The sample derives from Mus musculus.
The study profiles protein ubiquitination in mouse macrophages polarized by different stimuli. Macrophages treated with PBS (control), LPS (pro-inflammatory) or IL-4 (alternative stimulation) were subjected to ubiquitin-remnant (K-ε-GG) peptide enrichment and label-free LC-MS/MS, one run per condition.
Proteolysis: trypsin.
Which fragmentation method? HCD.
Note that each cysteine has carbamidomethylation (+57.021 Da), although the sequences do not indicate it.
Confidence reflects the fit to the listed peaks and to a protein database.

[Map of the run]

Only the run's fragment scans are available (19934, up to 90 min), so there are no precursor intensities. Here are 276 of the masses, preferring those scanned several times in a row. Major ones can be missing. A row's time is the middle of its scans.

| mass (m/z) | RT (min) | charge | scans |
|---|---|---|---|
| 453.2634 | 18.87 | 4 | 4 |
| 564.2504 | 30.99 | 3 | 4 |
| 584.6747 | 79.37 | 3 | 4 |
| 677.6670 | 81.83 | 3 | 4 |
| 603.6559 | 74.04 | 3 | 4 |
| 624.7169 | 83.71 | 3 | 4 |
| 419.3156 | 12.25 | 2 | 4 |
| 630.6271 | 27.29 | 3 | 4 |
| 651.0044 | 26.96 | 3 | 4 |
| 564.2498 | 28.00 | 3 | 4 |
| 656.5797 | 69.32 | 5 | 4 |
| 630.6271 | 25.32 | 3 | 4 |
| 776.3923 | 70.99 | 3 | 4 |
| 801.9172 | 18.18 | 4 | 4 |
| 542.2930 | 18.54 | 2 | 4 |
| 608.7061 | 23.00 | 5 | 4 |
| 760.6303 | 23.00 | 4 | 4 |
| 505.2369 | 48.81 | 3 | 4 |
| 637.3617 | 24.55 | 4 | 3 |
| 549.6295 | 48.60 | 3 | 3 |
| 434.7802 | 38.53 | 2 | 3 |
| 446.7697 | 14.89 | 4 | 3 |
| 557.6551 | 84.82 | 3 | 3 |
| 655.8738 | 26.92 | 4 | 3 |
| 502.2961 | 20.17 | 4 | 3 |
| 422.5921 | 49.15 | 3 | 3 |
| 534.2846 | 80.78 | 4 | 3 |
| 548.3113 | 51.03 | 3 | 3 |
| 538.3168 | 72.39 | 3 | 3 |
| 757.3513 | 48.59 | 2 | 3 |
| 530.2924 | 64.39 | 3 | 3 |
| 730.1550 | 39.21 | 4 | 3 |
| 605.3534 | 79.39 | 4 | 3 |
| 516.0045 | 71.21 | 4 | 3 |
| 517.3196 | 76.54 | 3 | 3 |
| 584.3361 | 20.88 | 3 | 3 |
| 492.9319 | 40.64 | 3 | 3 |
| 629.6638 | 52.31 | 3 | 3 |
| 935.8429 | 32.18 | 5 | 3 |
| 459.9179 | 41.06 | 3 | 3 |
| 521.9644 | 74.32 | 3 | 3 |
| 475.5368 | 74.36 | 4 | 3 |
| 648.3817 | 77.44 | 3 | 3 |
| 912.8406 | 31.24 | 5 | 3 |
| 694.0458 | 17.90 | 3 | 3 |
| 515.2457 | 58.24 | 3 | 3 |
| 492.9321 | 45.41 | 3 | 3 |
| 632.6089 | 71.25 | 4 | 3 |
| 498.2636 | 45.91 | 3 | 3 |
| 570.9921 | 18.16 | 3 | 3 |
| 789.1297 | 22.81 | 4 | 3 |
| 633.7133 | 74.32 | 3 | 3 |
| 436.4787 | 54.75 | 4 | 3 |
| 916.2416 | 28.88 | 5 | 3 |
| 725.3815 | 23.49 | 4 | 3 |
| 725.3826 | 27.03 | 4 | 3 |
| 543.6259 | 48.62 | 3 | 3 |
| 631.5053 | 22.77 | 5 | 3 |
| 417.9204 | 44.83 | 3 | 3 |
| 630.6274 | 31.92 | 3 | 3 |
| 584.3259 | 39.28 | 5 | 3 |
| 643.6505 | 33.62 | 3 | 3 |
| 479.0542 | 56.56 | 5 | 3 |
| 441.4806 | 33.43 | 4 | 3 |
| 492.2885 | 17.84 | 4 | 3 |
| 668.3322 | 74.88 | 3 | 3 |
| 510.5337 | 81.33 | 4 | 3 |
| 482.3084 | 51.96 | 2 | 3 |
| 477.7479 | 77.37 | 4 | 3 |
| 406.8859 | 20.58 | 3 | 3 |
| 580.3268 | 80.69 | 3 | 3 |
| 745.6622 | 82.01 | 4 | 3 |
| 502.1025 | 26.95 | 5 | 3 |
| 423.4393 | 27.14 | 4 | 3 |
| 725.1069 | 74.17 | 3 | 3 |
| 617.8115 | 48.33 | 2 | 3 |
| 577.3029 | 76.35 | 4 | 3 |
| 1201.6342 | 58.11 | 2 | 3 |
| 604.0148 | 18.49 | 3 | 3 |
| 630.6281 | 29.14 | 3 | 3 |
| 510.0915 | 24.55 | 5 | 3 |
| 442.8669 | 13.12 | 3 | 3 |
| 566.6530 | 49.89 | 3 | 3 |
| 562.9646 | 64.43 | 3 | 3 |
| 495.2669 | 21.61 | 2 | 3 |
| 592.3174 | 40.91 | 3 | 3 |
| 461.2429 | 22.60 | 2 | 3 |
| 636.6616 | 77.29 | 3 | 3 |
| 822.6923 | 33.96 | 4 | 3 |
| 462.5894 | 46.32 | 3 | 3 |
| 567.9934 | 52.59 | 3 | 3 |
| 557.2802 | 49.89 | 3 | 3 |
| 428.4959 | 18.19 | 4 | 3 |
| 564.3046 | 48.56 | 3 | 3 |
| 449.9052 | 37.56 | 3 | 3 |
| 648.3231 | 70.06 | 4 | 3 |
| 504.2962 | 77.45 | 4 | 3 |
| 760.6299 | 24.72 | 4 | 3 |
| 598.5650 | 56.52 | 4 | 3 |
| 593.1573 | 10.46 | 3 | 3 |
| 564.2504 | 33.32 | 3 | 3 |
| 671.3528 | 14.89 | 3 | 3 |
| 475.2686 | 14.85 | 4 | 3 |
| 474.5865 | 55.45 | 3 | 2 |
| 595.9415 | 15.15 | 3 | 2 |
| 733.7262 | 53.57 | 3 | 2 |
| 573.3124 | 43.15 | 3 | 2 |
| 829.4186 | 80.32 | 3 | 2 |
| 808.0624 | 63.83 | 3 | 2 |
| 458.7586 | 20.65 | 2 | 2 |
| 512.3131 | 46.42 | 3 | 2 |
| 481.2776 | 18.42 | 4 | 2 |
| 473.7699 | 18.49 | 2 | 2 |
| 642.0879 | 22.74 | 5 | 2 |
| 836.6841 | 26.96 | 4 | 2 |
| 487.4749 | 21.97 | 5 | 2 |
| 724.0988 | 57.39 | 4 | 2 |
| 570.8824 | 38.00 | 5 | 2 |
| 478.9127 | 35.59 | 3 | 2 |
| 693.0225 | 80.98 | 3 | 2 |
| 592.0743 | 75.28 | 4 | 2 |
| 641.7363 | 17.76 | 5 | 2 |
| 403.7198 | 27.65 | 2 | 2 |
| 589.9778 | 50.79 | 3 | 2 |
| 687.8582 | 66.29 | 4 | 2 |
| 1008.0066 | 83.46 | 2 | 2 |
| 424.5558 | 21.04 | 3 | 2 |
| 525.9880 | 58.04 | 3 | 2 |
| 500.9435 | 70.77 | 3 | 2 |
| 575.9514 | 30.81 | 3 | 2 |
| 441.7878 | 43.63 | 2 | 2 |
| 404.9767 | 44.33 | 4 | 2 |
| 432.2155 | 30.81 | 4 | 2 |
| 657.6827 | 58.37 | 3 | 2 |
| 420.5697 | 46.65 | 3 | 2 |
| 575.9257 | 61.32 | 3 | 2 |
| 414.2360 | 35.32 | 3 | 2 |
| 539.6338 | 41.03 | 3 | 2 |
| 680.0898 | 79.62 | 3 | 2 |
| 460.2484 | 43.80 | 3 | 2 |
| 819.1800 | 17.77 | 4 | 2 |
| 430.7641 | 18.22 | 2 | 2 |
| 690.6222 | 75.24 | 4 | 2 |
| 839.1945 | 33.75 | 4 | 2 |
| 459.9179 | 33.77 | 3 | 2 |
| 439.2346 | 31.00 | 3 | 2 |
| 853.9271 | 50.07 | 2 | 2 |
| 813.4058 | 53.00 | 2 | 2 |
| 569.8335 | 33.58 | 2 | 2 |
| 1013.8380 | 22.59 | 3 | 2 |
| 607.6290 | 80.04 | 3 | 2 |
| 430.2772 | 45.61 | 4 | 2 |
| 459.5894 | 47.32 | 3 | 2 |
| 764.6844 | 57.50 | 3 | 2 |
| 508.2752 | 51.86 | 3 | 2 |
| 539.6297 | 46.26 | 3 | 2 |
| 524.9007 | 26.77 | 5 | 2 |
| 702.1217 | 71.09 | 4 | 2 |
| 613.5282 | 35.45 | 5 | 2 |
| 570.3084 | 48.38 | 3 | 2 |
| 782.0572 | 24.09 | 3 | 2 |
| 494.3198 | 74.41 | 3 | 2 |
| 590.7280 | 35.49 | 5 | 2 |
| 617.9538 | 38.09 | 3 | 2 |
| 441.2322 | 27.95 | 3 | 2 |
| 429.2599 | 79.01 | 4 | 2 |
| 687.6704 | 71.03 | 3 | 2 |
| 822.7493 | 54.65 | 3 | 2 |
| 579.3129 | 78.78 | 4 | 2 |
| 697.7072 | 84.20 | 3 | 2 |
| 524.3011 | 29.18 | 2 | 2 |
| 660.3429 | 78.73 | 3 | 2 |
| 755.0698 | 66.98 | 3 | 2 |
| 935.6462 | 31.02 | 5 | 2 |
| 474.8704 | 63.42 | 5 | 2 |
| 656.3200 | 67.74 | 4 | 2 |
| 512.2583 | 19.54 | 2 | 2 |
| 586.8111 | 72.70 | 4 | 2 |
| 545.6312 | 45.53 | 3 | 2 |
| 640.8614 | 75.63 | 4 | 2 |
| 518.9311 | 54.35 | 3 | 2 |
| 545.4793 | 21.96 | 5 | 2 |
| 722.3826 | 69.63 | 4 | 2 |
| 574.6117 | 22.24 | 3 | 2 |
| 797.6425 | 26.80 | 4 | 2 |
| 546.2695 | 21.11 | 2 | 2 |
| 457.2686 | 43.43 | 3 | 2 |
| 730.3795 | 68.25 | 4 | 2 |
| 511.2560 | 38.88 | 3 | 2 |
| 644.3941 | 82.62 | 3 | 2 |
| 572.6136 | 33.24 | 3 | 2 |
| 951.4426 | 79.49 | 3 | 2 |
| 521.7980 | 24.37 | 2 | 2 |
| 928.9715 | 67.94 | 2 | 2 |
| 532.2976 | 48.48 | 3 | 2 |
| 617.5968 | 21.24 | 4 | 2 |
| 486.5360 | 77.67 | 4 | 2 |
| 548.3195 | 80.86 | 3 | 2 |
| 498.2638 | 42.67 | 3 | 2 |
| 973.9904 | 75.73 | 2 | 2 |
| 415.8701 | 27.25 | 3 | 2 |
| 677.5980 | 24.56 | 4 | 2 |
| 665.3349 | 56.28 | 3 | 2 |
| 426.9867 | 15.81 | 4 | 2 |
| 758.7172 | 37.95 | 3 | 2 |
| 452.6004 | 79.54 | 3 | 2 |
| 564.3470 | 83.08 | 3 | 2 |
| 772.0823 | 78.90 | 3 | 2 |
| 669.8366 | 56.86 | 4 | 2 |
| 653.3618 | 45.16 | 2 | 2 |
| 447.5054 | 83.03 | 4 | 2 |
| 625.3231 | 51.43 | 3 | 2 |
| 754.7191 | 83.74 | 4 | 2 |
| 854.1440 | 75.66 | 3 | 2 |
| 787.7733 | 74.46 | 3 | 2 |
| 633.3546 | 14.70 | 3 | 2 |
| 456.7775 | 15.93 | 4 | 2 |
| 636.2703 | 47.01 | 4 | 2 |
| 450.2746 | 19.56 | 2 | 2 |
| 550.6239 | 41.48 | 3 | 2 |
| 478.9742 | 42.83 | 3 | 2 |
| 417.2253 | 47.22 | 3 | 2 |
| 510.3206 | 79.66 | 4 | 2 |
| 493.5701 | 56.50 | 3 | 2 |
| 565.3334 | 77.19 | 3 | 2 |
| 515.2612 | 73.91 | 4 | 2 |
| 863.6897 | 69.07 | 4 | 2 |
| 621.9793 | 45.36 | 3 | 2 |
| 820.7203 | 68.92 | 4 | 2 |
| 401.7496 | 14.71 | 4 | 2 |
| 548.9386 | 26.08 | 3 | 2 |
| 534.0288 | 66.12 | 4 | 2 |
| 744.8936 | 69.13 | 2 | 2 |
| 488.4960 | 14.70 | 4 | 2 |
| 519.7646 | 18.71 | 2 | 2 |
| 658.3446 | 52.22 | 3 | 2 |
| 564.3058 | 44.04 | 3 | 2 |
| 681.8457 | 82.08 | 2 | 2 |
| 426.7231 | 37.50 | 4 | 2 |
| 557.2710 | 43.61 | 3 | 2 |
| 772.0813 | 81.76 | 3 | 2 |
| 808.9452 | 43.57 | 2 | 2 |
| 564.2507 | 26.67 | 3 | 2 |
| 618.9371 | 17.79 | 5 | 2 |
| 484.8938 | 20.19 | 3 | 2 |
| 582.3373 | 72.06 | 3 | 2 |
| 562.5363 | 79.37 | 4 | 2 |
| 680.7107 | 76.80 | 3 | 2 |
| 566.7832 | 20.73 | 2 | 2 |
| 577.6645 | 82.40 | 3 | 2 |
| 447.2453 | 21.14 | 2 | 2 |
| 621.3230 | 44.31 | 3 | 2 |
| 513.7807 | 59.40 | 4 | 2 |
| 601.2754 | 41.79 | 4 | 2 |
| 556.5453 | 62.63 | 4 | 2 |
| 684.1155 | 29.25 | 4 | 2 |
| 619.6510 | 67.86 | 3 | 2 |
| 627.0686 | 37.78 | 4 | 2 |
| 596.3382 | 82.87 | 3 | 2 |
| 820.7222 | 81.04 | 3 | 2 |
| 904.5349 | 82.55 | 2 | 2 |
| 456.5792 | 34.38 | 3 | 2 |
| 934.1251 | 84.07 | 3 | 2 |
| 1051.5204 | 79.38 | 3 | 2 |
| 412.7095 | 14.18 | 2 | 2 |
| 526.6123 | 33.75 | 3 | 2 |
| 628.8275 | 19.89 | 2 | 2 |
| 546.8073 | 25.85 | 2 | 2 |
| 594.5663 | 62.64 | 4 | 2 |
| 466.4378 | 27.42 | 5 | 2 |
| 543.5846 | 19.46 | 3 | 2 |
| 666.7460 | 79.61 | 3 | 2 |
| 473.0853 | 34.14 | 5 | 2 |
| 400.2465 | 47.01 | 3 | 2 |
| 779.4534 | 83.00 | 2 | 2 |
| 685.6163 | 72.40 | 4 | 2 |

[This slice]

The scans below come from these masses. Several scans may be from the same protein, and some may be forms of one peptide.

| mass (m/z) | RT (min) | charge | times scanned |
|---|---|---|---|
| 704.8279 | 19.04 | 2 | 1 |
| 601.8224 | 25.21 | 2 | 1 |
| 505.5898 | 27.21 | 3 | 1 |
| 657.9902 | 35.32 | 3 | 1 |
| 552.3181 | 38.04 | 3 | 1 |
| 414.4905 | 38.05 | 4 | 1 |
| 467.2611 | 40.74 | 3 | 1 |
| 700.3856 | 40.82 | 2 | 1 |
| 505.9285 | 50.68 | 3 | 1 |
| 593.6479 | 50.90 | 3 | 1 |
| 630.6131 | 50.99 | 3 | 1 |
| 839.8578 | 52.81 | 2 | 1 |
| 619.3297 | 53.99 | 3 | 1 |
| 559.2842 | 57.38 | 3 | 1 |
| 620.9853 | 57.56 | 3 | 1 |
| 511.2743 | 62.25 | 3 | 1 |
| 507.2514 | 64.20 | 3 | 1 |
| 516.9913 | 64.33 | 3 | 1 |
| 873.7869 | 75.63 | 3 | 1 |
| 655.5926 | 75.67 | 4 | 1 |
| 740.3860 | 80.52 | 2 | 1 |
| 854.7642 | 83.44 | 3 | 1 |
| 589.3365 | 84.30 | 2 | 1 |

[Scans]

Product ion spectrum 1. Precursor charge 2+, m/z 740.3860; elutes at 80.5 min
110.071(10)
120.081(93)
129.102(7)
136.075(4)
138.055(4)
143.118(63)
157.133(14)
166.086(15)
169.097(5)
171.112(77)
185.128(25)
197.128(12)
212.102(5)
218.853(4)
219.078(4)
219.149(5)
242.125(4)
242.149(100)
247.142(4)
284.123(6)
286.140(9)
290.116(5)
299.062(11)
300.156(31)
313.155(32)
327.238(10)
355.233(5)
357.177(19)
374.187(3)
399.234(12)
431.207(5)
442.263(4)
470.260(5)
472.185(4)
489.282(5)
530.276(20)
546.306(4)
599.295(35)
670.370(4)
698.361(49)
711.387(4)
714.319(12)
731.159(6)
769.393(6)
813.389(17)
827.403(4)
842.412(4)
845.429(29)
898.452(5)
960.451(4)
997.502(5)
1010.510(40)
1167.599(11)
Candidate: not identified

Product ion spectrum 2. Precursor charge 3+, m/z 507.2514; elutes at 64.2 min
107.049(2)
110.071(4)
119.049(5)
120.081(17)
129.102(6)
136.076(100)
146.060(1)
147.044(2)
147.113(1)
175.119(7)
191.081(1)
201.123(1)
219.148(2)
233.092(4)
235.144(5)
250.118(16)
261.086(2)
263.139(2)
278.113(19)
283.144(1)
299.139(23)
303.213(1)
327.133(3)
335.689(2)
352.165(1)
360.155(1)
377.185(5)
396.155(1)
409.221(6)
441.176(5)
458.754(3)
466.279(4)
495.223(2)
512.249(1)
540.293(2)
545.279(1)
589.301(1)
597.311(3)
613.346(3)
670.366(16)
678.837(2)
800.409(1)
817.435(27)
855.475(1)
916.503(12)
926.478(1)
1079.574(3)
Candidate: YYNYVFGFYKR
Certainty: 99%
Source protein: Beta-hexosaminidase subunit beta (Hexb, P20060)
Annotated peaks: 120.08 [imm(F)] | 136.08 [imm(Y)] | 175.12 [y1] | 235.14 [internal YV-CO] | 250.12 [internal YN-CO] | 263.14 [internal YV] | 278.11 [internal YN] | 299.14 [a2] | 303.21 [y2] | 327.13 [b2] | 335.69 [y5^2+] | 352.17 [internal FGF] | 409.22 [y6^2+] | 441.18 [b3] | 458.75 [y7^2+] | 466.28 [y3] | 540.29 [y8^2+] | 597.31 [y9^2+] | 613.35 [y4] | 670.37 [y5] | 678.84 [y10^2+] | 800.41 [y6-NH3] | 817.44 [y6] | 916.50 [y7] | 1079.57 [y8]

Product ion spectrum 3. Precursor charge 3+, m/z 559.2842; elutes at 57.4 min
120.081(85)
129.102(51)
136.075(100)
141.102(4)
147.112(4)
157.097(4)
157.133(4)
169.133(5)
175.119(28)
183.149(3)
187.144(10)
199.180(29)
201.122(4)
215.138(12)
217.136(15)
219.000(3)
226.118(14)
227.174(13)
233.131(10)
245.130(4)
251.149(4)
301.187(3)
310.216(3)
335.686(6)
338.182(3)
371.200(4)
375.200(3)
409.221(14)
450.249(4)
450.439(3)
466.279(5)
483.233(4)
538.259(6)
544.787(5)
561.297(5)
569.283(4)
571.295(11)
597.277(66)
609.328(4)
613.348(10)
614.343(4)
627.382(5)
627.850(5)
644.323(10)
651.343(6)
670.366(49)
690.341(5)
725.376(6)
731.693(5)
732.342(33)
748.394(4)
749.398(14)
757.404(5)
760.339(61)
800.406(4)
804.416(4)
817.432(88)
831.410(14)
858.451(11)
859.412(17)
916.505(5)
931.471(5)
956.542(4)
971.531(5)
Relative to scan 2, this peptide measures about 156.10 Da heavier. The peaks in common include scan 2's y1, y3, y4, y5, y5^2+, y6, y6^2+ and y7. Shifted by that mass: that scan's b2 to 483.23 (b3 here), b3 to 597.28 (b4 here).
Candidate: RYYNYVFGFYKR
Certainty: 99%
Source protein: Beta-hexosaminidase subunit beta (Hexb, P20060)
Annotated peaks: 120.08 [imm(F)] | 136.08 [imm(Y)] | 175.12 [y1] | 335.69 [y5^2+] | 409.22 [y6^2+] | 466.28 [y3] | 483.23 [b3] | 569.28 [a4] | 597.28 [b4] | 613.35 [y4] | 670.37 [y5] | 732.34 [a5] | 760.34 [b5] | 800.41 [y6-NH3] | 817.43 [y6] | 831.41 [a6] | 859.41 [b6] | 916.51 [y7]

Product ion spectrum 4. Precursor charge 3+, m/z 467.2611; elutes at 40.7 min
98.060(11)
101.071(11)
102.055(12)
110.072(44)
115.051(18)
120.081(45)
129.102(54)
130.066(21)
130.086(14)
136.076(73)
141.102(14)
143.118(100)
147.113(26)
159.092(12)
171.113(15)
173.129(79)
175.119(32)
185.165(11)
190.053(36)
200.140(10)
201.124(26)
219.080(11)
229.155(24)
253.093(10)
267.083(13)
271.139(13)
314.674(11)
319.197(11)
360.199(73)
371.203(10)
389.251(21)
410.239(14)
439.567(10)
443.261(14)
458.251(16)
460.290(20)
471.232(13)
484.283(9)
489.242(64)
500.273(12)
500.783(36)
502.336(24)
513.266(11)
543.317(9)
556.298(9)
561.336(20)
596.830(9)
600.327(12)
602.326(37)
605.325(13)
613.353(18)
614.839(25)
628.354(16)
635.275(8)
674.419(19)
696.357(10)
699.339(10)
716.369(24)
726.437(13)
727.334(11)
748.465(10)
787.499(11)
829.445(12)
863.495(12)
Candidate: SLK[GG]QLNLEGQR
Certainty: 99%
Source protein: Toll-like receptor 13 (Tlr13, Q6R5N8)
Annotated peaks: 101.07 [imm(Q)] | 102.06 [imm(E)] | 173.13 [a2] | 175.12 [y1] | 201.12 [b2] | 360.20 [y3] | 443.26 [b3] | 471.23 [y4-H2O] | 489.24 [y4] | 600.33 [y9^2+] | 602.33 [y5] | 699.34 [y6-NH3] | 716.37 [y6] | 829.45 [y7]

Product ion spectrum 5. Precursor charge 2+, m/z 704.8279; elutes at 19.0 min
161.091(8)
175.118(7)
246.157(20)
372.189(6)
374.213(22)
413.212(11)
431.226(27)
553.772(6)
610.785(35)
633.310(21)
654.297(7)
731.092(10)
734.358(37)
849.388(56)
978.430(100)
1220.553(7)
Candidate: TSK[GG]EDTCVQAR
Certainty: 99%
Source protein: Kinetochore protein Spc24 (Spc24, Q9D083)
Annotated peaks: 161.09 [a2] | 175.12 [y1] | 246.16 [y2] | 372.19 [internal K[GG]E] | 374.21 [y3] | 413.21 [b3-H2O] | 431.23 [b3] | 610.79 [y9^2+] | 633.31 [y5] | 654.30 [y10^2+] | 734.36 [y6] | 849.39 [y7] | 978.43 [y8] | 1220.55 [y9]

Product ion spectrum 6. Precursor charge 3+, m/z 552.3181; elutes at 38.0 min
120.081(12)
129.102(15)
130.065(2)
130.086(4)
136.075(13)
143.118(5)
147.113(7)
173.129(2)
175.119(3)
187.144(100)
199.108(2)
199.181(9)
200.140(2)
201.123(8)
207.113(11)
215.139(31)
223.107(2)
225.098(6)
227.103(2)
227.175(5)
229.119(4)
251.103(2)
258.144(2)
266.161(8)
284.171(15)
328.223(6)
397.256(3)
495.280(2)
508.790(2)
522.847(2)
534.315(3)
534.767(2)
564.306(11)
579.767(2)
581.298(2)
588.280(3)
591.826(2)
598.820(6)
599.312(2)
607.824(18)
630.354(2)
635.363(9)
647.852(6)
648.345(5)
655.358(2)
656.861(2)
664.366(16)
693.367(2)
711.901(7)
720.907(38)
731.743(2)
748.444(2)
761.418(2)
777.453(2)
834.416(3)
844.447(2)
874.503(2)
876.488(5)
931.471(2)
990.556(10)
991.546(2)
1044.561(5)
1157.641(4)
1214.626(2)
Candidate: TLLLSHNQITHIHK
Certainty: 99%
Source protein: Toll-like receptor 13 (Tlr13, Q6R5N8)
Annotated peaks: 129.10 [y1-H2O] | 130.09 [y1-NH3] | 147.11 [y1] | 173.13 [internal LS-CO] | 187.14 [a2] | 199.18 [internal LL-CO] | 201.12 [internal LS] | 215.14 [b2] | 225.10 [internal SH] | 227.18 [internal LL] | 266.16 [y2-H2O] | 284.17 [y2] | 328.22 [b3] | 397.26 [y3] | 534.32 [y4] | 564.31 [y9^2+] | 598.82 [y10-H2O^2+] | 599.31 [y10-NH3^2+] | 607.82 [y10^2+] | 635.36 [y5] | 655.36 [y11-H2O^2+] | 664.37 [y11^2+] | 711.90 [y12-H2O^2+] | 720.91 [y12^2+] | 748.44 [y6] | 777.45 [y13^2+] | 990.56 [y8] | 1214.63 [y10]

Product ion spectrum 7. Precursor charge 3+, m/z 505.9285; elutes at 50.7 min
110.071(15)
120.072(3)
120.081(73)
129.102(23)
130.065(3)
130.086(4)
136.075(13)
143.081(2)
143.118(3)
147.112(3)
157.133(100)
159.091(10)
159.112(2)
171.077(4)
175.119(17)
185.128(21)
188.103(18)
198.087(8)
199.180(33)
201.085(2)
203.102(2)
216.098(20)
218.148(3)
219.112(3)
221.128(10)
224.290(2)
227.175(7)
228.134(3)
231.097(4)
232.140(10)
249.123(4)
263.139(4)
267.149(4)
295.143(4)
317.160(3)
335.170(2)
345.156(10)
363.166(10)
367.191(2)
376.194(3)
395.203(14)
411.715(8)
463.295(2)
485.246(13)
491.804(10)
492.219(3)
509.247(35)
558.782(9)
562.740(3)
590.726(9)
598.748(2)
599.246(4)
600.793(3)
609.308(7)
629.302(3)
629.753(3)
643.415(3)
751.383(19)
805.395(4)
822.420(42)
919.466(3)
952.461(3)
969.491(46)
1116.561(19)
Candidate: AINTFFAK[GG]NGYR
Certainty: 99%
Source protein: La-related protein 4 (Larp4, Q8BWW4)
Annotated peaks: 120.08 [imm(F)] | 136.08 [imm(Y)] | 157.13 [a2] | 175.12 [y1] | 185.13 [b2] | 188.10 [internal NT-CO] | 198.09 [internal NT-H2O] | 216.10 [internal NT] | 219.11 [internal FA] | 221.13 [internal TF-CO] | 228.13 [internal IN] | 249.12 [internal TF] | 267.15 [internal FF-CO] | 295.14 [internal FF] | 345.16 [internal NTF-H2O] | 363.17 [internal NTF] | 376.19 [y5^2+] | 395.20 [y3] | 411.72 [y6^2+] | 485.25 [y7^2+] | 492.22 [y4-NH3] | 509.25 [y4] | 558.78 [y8^2+] | 600.79 [y9-NH3^2+] | 609.31 [y9^2+] | 751.38 [y5] | 805.40 [y6-NH3] | 822.42 [y6] | 952.46 [y7-NH3] | 969.49 [y7] | 1116.56 [y8]

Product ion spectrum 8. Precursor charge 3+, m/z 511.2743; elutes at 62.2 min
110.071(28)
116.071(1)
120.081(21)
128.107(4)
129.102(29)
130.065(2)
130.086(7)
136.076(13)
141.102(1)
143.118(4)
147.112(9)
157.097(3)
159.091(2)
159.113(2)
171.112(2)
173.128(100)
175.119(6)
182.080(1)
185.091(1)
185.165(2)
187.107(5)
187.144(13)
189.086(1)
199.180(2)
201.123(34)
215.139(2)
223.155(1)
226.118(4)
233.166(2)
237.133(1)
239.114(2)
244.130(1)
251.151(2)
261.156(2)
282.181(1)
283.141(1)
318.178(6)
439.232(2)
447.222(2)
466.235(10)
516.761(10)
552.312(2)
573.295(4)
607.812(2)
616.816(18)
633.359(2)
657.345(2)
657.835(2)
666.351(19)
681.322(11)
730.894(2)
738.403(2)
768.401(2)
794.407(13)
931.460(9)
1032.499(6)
Candidate: SLVSLTHLSFEGNK
Certainty: 99%
Source protein: Toll-like receptor 13 (Tlr13, Q6R5N8)
Annotated peaks: 110.07 [imm(H)] | 120.08 [imm(F)] | 129.10 [y1-H2O] | 130.09 [y1-NH3] | 147.11 [y1] | 159.11 [internal VS-CO] | 173.13 [a2] | 187.11 [internal VS] | 187.14 [internal LT-CO] | 201.12 [b2] | 215.14 [internal LT] | 223.16 [internal HL-CO] | 239.11 [internal TH] | 244.13 [y2-NH3] | 251.15 [internal HL] | 261.16 [y2] | 282.18 [b3-H2O] | 318.18 [y3] | 439.23 [internal SLTH] | 447.22 [y4] | 466.24 [y8^2+] | 516.76 [y9^2+] | 573.30 [y10^2+] | 607.81 [y11-H2O^2+] | 616.82 [y11^2+] | 657.35 [y12-H2O^2+] | 657.84 [y12-NH3^2+] | 666.35 [y12^2+] | 681.32 [y6] | 738.40 [b7] | 794.41 [y7] | 931.46 [y8] | 1032.50 [y9]

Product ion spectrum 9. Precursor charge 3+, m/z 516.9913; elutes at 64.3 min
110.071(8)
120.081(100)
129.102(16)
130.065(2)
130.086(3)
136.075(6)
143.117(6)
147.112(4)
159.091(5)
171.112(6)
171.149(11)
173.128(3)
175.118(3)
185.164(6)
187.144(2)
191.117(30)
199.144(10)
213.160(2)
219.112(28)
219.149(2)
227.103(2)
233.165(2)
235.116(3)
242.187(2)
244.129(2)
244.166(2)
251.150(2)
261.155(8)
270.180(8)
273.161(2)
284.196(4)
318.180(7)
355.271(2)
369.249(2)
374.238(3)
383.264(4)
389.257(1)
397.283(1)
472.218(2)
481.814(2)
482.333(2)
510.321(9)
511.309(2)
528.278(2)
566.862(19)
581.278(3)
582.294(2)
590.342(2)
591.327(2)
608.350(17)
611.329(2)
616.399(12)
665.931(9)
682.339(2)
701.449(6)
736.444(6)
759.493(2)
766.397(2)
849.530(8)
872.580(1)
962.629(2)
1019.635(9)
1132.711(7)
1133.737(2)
Candidate: FAVVLGLLKPHLNK
Certainty: 99%
Source protein: TELO2-interacting protein 2 (Tti2, Q8BGV4)
Annotated peaks: 110.07 [imm(H)] | 120.08 [imm(F)] | 129.10 [y1-H2O] | 130.09 [y1-NH3] | 143.12 [internal AV-CO] | 147.11 [y1] | 171.11 [internal AV] | 171.15 [internal VV-CO] | 185.16 [internal VL-CO] | 191.12 [a2] | 199.14 [internal VV] | 213.16 [internal VL] | 219.11 [b2] | 235.12 [internal PH] | 242.19 [internal LK] | 244.13 [y2-NH3] | 251.15 [internal HL] | 261.16 [y2] | 270.18 [internal AVV] | 284.20 [internal LGL] | 318.18 [b3] | 355.27 [internal LLK] | 369.25 [internal VVLG] | 374.24 [y3] | 383.26 [internal AVVL] | 397.28 [internal LGLL] | 481.81 [y8^2+] | 510.32 [y9^2+] | 566.86 [y10^2+] | 591.33 [y5-NH3] | 608.35 [y5] | 616.40 [y11^2+] | 665.93 [y12^2+] | 701.45 [y13^2+] | 736.44 [y6] | 849.53 [y7] | 1019.64 [y9] | 1132.71 [y10]

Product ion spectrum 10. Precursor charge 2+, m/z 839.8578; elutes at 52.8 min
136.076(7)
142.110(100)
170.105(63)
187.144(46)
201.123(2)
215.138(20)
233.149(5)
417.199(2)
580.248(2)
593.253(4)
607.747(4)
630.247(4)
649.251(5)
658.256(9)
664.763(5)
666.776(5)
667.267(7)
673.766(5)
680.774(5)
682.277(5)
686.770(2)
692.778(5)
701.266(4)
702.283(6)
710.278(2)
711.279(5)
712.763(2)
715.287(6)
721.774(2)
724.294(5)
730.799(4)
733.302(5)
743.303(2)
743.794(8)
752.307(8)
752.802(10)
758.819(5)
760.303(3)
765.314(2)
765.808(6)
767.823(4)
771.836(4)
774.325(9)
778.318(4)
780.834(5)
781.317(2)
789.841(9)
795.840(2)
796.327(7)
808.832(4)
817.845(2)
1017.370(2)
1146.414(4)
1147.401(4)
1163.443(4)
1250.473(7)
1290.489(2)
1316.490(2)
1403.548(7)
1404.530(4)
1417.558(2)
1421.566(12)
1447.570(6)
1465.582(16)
Candidate: none found

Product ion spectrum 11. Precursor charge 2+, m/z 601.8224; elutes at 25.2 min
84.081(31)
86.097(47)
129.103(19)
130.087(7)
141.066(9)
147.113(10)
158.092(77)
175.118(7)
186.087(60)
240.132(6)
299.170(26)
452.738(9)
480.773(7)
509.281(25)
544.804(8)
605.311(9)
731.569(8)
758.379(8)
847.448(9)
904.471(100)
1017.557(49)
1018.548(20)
Candidate: NALGK[GG]ETVEK
Certainty: 99%
Source protein: Toll-like receptor 13 (Tlr13, Q6R5N8)
Annotated peaks: 84.08 [imm(K-NH3)] | 86.10 [imm(L/I)] | 129.10 [y1-H2O] | 130.09 [y1-NH3] | 147.11 [y1] | 158.09 [a2] | 186.09 [b2] | 299.17 [b3] | 452.74 [y7^2+] | 509.28 [y8^2+] | 544.80 [y9^2+] | 605.31 [y5] | 847.45 [y6] | 904.47 [y7] | 1017.56 [y8]

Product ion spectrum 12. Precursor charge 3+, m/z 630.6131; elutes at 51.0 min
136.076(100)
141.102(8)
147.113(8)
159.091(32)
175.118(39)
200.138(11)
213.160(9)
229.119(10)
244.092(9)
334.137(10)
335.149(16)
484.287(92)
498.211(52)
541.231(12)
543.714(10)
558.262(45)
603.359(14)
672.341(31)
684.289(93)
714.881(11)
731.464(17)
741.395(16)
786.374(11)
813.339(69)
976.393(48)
Candidate: K[GG]SNNLDQYEWYCR
Certainty: 99%
Source protein: Tyrosine-protein kinase Tec (Tec, P24604)
Annotated peaks: 136.08 [imm(Y)] | 159.09 [imm(W)] | 175.12 [y1] | 229.12 [internal LD] | 244.09 [internal DQ] | 334.14 [y4-NH3^2+] | 335.15 [y2] | 498.21 [y3] | 541.23 [b4-NH3] | 558.26 [b4] | 684.29 [y4] | 786.37 [b6] | 813.34 [y5] | 976.39 [y6]

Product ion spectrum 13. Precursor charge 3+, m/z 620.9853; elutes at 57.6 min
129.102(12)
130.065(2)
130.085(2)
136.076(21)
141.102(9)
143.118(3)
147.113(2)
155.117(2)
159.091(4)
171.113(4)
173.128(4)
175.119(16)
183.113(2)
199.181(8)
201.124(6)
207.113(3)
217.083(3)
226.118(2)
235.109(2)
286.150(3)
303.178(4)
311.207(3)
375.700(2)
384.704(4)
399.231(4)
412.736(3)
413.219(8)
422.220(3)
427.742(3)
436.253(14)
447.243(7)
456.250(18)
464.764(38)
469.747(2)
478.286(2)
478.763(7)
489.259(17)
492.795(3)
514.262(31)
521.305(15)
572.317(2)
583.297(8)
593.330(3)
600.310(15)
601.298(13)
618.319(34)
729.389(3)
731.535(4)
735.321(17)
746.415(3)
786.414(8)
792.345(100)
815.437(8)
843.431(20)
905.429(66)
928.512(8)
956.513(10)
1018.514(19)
Candidate: RLEDSK[GG]LLGDMWQR
Certainty: 99%
Source protein: Activating signal cointegrator 1 complex subunit 2 (Ascc2, Q91WR3)
Annotated peaks: 143.12 [internal LG-CO] | 159.09 [imm(W)] | 171.11 [internal LG] | 175.12 [y1] | 286.15 [y2-NH3] | 303.18 [y2] | 399.23 [b3] | 413.22 [b6-H2O^2+] | 422.22 [b6^2+] | 478.76 [b7^2+] | 489.26 [y3] | 514.26 [b4] | 601.30 [b5] | 735.32 [y5] | 792.35 [y6] | 815.44 [a6] | 843.43 [b6] | 905.43 [y7] | 956.51 [b7] | 1018.51 [y8]

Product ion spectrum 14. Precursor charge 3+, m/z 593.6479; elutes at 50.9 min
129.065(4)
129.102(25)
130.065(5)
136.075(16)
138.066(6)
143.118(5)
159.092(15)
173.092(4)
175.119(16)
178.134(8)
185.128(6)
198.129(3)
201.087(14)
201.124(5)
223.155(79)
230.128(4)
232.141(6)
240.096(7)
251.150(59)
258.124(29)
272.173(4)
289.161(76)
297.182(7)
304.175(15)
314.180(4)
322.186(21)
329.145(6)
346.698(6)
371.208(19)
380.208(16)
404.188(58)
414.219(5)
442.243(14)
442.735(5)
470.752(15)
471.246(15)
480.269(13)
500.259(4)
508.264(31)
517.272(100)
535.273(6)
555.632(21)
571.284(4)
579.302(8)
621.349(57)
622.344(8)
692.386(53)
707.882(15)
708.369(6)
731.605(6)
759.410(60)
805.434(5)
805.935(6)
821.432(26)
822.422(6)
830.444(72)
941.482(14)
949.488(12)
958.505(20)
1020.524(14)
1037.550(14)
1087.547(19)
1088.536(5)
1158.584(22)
Candidate: HIAWLAEQAK[GG]LDGGR
Certainty: 99%
Source protein: Beta-2-syntrophin (Sntb2, Q61235)
Annotated peaks: 159.09 [imm(W)] | 173.09 [internal AE-CO] | 175.12 [y1] | 185.13 [internal IA] | 201.09 [internal AE] | 223.16 [a2] | 230.13 [internal AW-CO] | 232.14 [y2] | 251.15 [b2] | 258.12 [internal AW] | 289.16 [y3] | 304.18 [b3-H2O] | 314.18 [internal AK[GG]] | 322.19 [b3] | 329.15 [internal AEQ] | 346.70 [b6^2+] | 371.21 [internal IAW] | 380.21 [y6^2+] | 404.19 [y4] | 442.24 [internal QAK[GG]] | 470.75 [y8-H2O^2+] | 471.25 [y8-NH3^2+] | 480.27 [a4] | 508.26 [b4] | 517.27 [y5] | 535.27 [y9-H2O^2+] | 571.28 [y10-NH3^2+] | 621.35 [b5] | 692.39 [b6] | 759.41 [y6] | 821.43 [b7] | 830.44 [y7] | 941.48 [y8-NH3] | 949.49 [b8] | 958.51 [y8] | 1020.52 [b9] | 1087.55 [y9] | 1158.58 [y10]

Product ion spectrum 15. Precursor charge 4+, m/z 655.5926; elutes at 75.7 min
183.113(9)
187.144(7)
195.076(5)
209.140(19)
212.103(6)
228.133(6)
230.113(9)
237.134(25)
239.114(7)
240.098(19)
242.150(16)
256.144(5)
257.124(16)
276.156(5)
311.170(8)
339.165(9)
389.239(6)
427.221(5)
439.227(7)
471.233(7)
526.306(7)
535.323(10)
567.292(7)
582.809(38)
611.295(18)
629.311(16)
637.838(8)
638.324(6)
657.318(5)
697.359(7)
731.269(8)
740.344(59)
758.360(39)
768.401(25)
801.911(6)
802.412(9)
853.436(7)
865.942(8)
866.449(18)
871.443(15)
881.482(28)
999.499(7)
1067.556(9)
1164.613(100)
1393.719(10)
Candidate: HVFSWTLQQVTQPWLNQHLEK
Certainty: 99%
Source protein: TELO2-interacting protein 2 (Tti2, Q8BGV4)
Annotated peaks: 209.14 [a2] | 212.10 [internal TQ-H2O] | 228.13 [internal QV] | 230.11 [internal TQ] | 237.13 [b2] | 242.15 [internal LQ] | 257.12 [internal QQ] | 276.16 [y2] | 389.24 [y3] | 427.22 [b7-H2O^2+] | 471.23 [b4] | 582.81 [y9^2+] | 637.84 [y10-H2O^2+] | 638.32 [y10-NH3^2+] | 657.32 [b5] | 697.36 [y11^2+] | 740.34 [b6-H2O] | 758.36 [b6] | 768.40 [y6] | 802.41 [y13-NH3^2+] | 853.44 [b7-H2O] | 865.94 [y14-H2O^2+] | 866.45 [y14-NH3^2+] | 871.44 [b7] | 881.48 [y7] | 999.50 [b8] | 1067.56 [y8] | 1164.61 [y9] | 1393.72 [y11]

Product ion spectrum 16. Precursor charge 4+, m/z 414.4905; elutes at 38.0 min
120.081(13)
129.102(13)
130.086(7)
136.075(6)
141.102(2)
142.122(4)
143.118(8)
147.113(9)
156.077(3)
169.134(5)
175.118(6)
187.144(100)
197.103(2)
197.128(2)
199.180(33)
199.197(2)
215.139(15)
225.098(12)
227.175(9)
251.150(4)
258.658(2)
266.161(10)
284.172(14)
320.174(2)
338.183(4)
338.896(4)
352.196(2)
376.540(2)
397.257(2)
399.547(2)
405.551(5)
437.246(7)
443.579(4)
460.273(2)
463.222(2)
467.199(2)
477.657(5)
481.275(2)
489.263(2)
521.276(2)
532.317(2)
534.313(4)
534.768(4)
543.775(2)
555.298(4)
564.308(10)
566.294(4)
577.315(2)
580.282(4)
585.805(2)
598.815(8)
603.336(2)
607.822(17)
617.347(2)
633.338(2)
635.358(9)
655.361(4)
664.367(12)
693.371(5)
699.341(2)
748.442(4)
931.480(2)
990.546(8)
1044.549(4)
Same neutral mass as scan 6, in a different charge state and at about the same time. The peaks in common include that scan's y3, y4, y5, y6, y8, y9^2+, y10^2+ and y11^2+.
Candidate: TLLLSHNQITHIHK
Certainty: 99%
Source protein: Toll-like receptor 13 (Tlr13, Q6R5N8)
Annotated peaks: 129.10 [y1-H2O] | 130.09 [y1-NH3] | 147.11 [y1] | 187.14 [a2] | 197.10 [internal SH-CO] | 197.13 [b2-H2O] | 199.18 [internal LL-CO] | 215.14 [b2] | 225.10 [internal SH] | 227.18 [internal LL] | 251.15 [internal HI] | 266.16 [y2-H2O] | 284.17 [y2] | 320.17 [internal LSH-H2O] | 338.18 [internal LSH] | 352.20 [internal ITH] | 376.54 [y9^3+] | 397.26 [y3] | 405.55 [y10^3+] | 467.20 [internal SHNQ] | 534.31 [y4] | 555.30 [y9-H2O^2+] | 564.31 [y9^2+] | 598.82 [y10-H2O^2+] | 607.82 [y10^2+] | 617.35 [y5-H2O] | 635.36 [y5] | 655.36 [y11-H2O^2+] | 664.37 [y11^2+] | 748.44 [y6] | 990.55 [y8]

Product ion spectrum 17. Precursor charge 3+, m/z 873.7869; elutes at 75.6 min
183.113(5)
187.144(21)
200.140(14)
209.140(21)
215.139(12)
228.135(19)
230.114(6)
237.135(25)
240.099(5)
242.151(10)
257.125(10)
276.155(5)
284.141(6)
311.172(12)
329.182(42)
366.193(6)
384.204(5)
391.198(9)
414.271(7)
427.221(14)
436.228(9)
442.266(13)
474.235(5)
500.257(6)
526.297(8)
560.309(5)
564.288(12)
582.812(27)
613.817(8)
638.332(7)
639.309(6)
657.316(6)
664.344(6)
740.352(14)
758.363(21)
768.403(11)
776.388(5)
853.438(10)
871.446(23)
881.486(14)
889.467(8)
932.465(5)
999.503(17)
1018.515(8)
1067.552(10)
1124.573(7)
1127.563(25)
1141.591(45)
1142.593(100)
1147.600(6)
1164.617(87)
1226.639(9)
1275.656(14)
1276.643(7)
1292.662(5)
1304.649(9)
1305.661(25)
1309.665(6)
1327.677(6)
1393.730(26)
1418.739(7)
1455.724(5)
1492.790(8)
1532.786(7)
Same neutral mass as scan 15, in a different charge state and at about the same time. The peaks in common include that scan's b8, y2, y6, y7, y8, y9, y9^2+ and y11.
Candidate: HVFSWTLQQVTQPWLNQHLEK
Certainty: 99%
Source protein: TELO2-interacting protein 2 (Tti2, Q8BGV4)
Annotated peaks: 200.14 [internal QV-CO] | 209.14 [a2] | 228.14 [internal QV] | 230.11 [internal TQ] | 237.14 [b2] | 242.15 [internal LQ] | 257.13 [internal QQ] | 276.16 [y2] | 284.14 [internal PW] | 366.19 [b3-H2O] | 384.20 [b3] | 427.22 [b7-H2O^2+] | 436.23 [b7^2+] | 500.26 [b8^2+] | 526.30 [y4] | 564.29 [b9^2+] | 582.81 [y9^2+] | 613.82 [b10^2+] | 638.33 [y10-NH3^2+] | 639.31 [b5-H2O] | 657.32 [b5] | 664.34 [b11^2+] | 740.35 [b6-H2O] | 758.36 [b6] | 768.40 [y6] | 776.39 [internal PWLNQH] | 853.44 [b7-H2O] | 871.45 [b7] | 881.49 [y7] | 999.50 [b8] | 1067.55 [y8] | 1127.56 [b9] | 1147.60 [y9-NH3] | 1164.62 [y9] | 1226.64 [b10] | 1275.66 [y10-NH3] | 1292.66 [y10] | 1309.67 [b11-H2O] | 1327.68 [b11] | 1393.73 [y11] | 1455.72 [b12] | 1492.79 [y12]
Likely interfering peptide: TINLYPLTNYTFGTK (2+, m/z 873.46): 215.14 [b2] | 329.18 [b3] | 442.27 [b4] | 1141.59 [y10] | 1304.65 [y11]

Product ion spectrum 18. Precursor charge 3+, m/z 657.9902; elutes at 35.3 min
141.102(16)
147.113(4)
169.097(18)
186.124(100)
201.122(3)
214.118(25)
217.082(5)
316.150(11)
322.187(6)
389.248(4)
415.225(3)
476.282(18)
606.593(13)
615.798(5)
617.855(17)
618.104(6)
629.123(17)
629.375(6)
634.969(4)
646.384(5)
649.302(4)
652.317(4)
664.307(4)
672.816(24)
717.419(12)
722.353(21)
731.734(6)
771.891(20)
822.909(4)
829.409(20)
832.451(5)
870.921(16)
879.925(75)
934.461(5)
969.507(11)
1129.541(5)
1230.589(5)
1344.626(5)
Candidate: NVTDVVNTCHDAGISK[GG]K
Certainty: 99%
Source protein: RNA-splicing ligase RtcB homolog (Rtcb, Q99LF4)
Annotated peaks: 147.11 [y1] | 186.12 [a2] | 201.12 [internal VT] | 214.12 [b2] | 217.08 [internal TD] | 316.15 [internal VTD] | 389.25 [y2] | 476.28 [y3] | 615.80 [y10^2+] | 646.38 [y5] | 652.32 [precursor-NH3^3+] | 664.31 [y11-NH3^2+] | 672.82 [y11^2+] | 717.42 [y6] | 722.35 [y12^2+] | 771.89 [y13^2+] | 829.41 [y14^2+] | 832.45 [y7] | 870.92 [y15-H2O^2+] | 879.93 [y15^2+] | 969.51 [y8] | 1129.54 [y9] | 1230.59 [y10] | 1344.63 [y11]

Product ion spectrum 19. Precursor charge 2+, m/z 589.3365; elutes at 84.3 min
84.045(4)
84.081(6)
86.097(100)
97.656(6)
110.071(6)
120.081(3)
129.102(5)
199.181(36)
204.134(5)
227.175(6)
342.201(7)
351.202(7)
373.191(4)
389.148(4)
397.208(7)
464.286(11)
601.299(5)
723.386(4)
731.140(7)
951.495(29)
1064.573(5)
Candidate: ILDLCVLFGK
Certainty: 99%
Source protein: Activating signal cointegrator 1 complex subunit 2 (Ascc2, Q91WR3)
Annotated peaks: 84.08 [imm(K-NH3)] | 86.10 [imm(L/I)] | 120.08 [imm(F)] | 129.10 [y1-H2O] | 199.18 [a2] | 204.13 [y2] | 227.18 [b2] | 342.20 [b3] | 351.20 [y3] | 373.19 [internal LCV] | 389.15 [internal DLC] | 464.29 [y4] | 723.39 [y6] | 951.50 [y8] | 1064.57 [y9]

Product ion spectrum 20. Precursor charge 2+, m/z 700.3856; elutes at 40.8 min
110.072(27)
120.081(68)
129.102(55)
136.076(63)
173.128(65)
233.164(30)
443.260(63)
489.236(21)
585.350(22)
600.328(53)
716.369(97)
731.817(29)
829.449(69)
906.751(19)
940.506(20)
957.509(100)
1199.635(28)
Same neutral mass as scan 4, in a different charge state and at about the same time. Recurring here: scan 4's b3, y4, y6, y7 and y9^2+.
Candidate: SLK[GG]QLNLEGQR
Certainty: 99%
Source protein: Toll-like receptor 13 (Tlr13, Q6R5N8)
Annotated peaks: 173.13 [a2] | 443.26 [b3] | 489.24 [y4] | 600.33 [y9^2+] | 716.37 [y6] | 829.45 [y7] | 957.51 [y8] | 1199.64 [y9]

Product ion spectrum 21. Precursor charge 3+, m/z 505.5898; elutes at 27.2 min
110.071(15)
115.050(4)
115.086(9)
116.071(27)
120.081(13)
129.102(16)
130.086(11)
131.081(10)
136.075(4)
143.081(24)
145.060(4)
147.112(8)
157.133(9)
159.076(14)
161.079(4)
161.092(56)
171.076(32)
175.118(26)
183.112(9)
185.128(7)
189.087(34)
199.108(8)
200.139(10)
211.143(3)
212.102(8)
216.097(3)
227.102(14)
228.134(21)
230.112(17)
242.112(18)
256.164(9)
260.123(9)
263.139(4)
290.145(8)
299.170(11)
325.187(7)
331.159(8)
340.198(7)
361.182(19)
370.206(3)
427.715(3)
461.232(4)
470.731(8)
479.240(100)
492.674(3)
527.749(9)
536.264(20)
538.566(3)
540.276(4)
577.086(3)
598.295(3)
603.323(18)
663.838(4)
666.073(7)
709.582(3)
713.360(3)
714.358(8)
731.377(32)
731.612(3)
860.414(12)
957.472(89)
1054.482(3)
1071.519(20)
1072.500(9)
Candidate: TSAALNPEQK[GG]ADR
Certainty: 99%
Source protein: Activating signal cointegrator 1 complex subunit 2 (Ascc2, Q91WR3)
Annotated peaks: 115.09 [internal AA-CO] | 131.08 [internal SA-CO] | 143.08 [internal AA] | 157.13 [internal AL-CO] | 159.08 [internal SA] | 161.09 [a2] | 171.08 [b2-H2O] | 175.12 [y1] | 185.13 [internal AL] | 189.09 [b2] | 199.11 [internal PE-CO] | 200.14 [internal LN-CO] | 212.10 [internal NP] | 227.10 [internal PE] | 228.13 [internal LN] | 230.11 [internal SAA] | 242.11 [b3-H2O] | 256.16 [internal AAL] | 260.12 [b3] | 290.15 [y2] | 299.17 [internal ALN] | 325.19 [internal LNP] | 331.16 [b4] | 361.18 [y3] | 370.21 [internal AALN] | 470.73 [y7-NH3^2+] | 479.24 [y7^2+] | 527.75 [y8-NH3^2+] | 536.26 [y8^2+] | 540.28 [b6-H2O] | 603.32 [y4] | 663.84 [y11^2+] | 713.36 [y5-H2O] | 731.38 [y5] | 860.41 [y6] | 957.47 [y7] | 1054.48 [y8-NH3] | 1071.52 [y8]

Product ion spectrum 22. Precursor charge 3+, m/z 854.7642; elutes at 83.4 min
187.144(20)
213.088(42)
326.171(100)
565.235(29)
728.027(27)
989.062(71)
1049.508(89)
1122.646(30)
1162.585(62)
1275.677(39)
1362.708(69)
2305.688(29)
Candidate: ETLAVEEEVAQSLLELK[GG]ECTR as its M+1 isotope
Certainty: 90%
Source protein: Kinetochore protein Spc24 (Spc24, Q9D083)
Annotated peaks: 213.09 [b2-H2O] | 326.17 [b3-H2O] | 565.24 [y4] | 1049.51 [y7] | 1162.59 [y8] | 1275.68 [y9] | 1362.71 [y10]

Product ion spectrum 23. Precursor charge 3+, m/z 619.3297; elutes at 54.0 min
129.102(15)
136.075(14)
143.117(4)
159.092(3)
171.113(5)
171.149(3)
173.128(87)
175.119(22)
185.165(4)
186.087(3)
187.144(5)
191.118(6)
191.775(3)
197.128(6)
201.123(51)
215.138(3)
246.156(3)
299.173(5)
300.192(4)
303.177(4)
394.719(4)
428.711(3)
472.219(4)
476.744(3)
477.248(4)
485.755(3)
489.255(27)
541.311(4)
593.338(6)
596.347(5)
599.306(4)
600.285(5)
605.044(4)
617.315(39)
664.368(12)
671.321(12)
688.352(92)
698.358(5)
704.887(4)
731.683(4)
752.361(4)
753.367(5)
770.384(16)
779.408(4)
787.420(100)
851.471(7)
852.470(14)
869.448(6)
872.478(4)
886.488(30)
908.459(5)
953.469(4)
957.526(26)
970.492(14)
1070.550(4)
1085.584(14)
Candidate: SLVNDK[GG]QAVVAQWQR
Certainty: 99%
Source protein: Activating signal cointegrator 1 complex subunit 2 (Ascc2, Q91WR3)
Annotated peaks: 143.12 [internal AV-CO] | 159.09 [imm(W)] | 171.11 [internal AV] | 173.13 [a2] | 175.12 [y1] | 201.12 [b2] | 299.17 [internal QAV] | 300.19 [b3] | 303.18 [y2] | 476.74 [b8-H2O^2+] | 477.25 [b8-H2O^2+ 13C] | 485.76 [b8^2+] | 489.26 [y3] | 541.31 [internal K[GG]QAV] | 599.31 [y4-H2O] | 600.29 [y4-NH3] | 617.32 [y4] | 664.37 [y10^2+] | 671.32 [y5-NH3] | 688.35 [y5] | 787.42 [y6] | 886.49 [y7] | 953.47 [b8-NH3] | 957.53 [y8] | 970.49 [b8] | 1085.58 [y9]

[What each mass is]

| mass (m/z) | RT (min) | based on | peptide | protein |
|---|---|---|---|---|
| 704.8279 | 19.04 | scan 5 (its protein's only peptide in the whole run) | TSK[GG]EDTCVQAR | Spc24 (rests on one peptide) |
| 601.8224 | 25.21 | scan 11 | NALGK[GG]ETVEK | Tlr13 |
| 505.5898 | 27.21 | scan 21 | TSAALNPEQK[GG]ADR | Ascc2 |
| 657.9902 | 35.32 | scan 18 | NVTDVVNTCHDAGISK[GG]K | Rtcb |
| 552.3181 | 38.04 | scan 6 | TLLLSHNQITHIHK | Tlr13 |
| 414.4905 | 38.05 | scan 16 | TLLLSHNQITHIHK | Tlr13 |
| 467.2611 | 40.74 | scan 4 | SLK[GG]QLNLEGQR | Tlr13 |
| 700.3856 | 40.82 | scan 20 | SLK[GG]QLNLEGQR | Tlr13 |
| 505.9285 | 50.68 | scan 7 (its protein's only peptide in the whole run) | AINTFFAK[GG]NGYR | Larp4 (rests on one peptide) |
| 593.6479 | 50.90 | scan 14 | HIAWLAEQAK[GG]LDGGR | Sntb2 |
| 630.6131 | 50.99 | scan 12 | K[GG]SNNLDQYEWYCR | Tec |
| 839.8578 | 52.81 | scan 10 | no label | - |
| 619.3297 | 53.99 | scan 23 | SLVNDK[GG]QAVVAQWQR | Ascc2 |
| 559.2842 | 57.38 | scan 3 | RYYNYVFGFYKR | Hexb |
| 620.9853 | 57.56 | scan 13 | RLEDSK[GG]LLGDMWQR | Ascc2 |
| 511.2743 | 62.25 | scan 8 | SLVSLTHLSFEGNK | Tlr13 |
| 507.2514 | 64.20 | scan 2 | YYNYVFGFYKR | Hexb |
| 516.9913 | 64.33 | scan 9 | FAVVLGLLKPHLNK | Tti2 |
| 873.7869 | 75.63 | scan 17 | HVFSWTLQQVTQPWLNQHLEK | Tti2 |
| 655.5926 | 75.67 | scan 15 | HVFSWTLQQVTQPWLNQHLEK | Tti2 |
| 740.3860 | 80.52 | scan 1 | no label | - |
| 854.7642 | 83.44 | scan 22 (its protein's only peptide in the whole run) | ETLAVEEEVAQSLLELK[GG]ECTR as its M+1 isotope | Spc24 (rests on one peptide) |
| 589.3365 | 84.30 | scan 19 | ILDLCVLFGK | Ascc2 |

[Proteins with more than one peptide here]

- Scans 2 and 3: 2 peptides of Beta-hexosaminidase subunit beta (Hexb, P20060). These scans cover residues 79-90 of its 536 residues.
- Scans 4, 6, 8, 11, 16 and 20: 4 peptides of Toll-like receptor 13 (Tlr13, Q6R5N8). These scans cover residues 178-191, 245-258, 594-604 and 973-982 of its 991 residues.
- Scans 5 and 22: 2 peptides of Kinetochore protein Spc24 (Spc24, Q9D083). These scans cover residues 54-74 and 90-100 of its 201 residues.
- Scans 9, 15 and 17: 2 peptides of TELO2-interacting protein 2 (Tti2, Q8BGV4). These scans cover residues 204-217 and 228-248 of its 512 residues.
- Scans 13, 19, 21 and 23: 4 peptides of Activating signal cointegrator 1 complex subunit 2 (Ascc2, Q91WR3). These scans cover residues 23-35, 161-170, 298-311 and 568-582 of its 749 residues.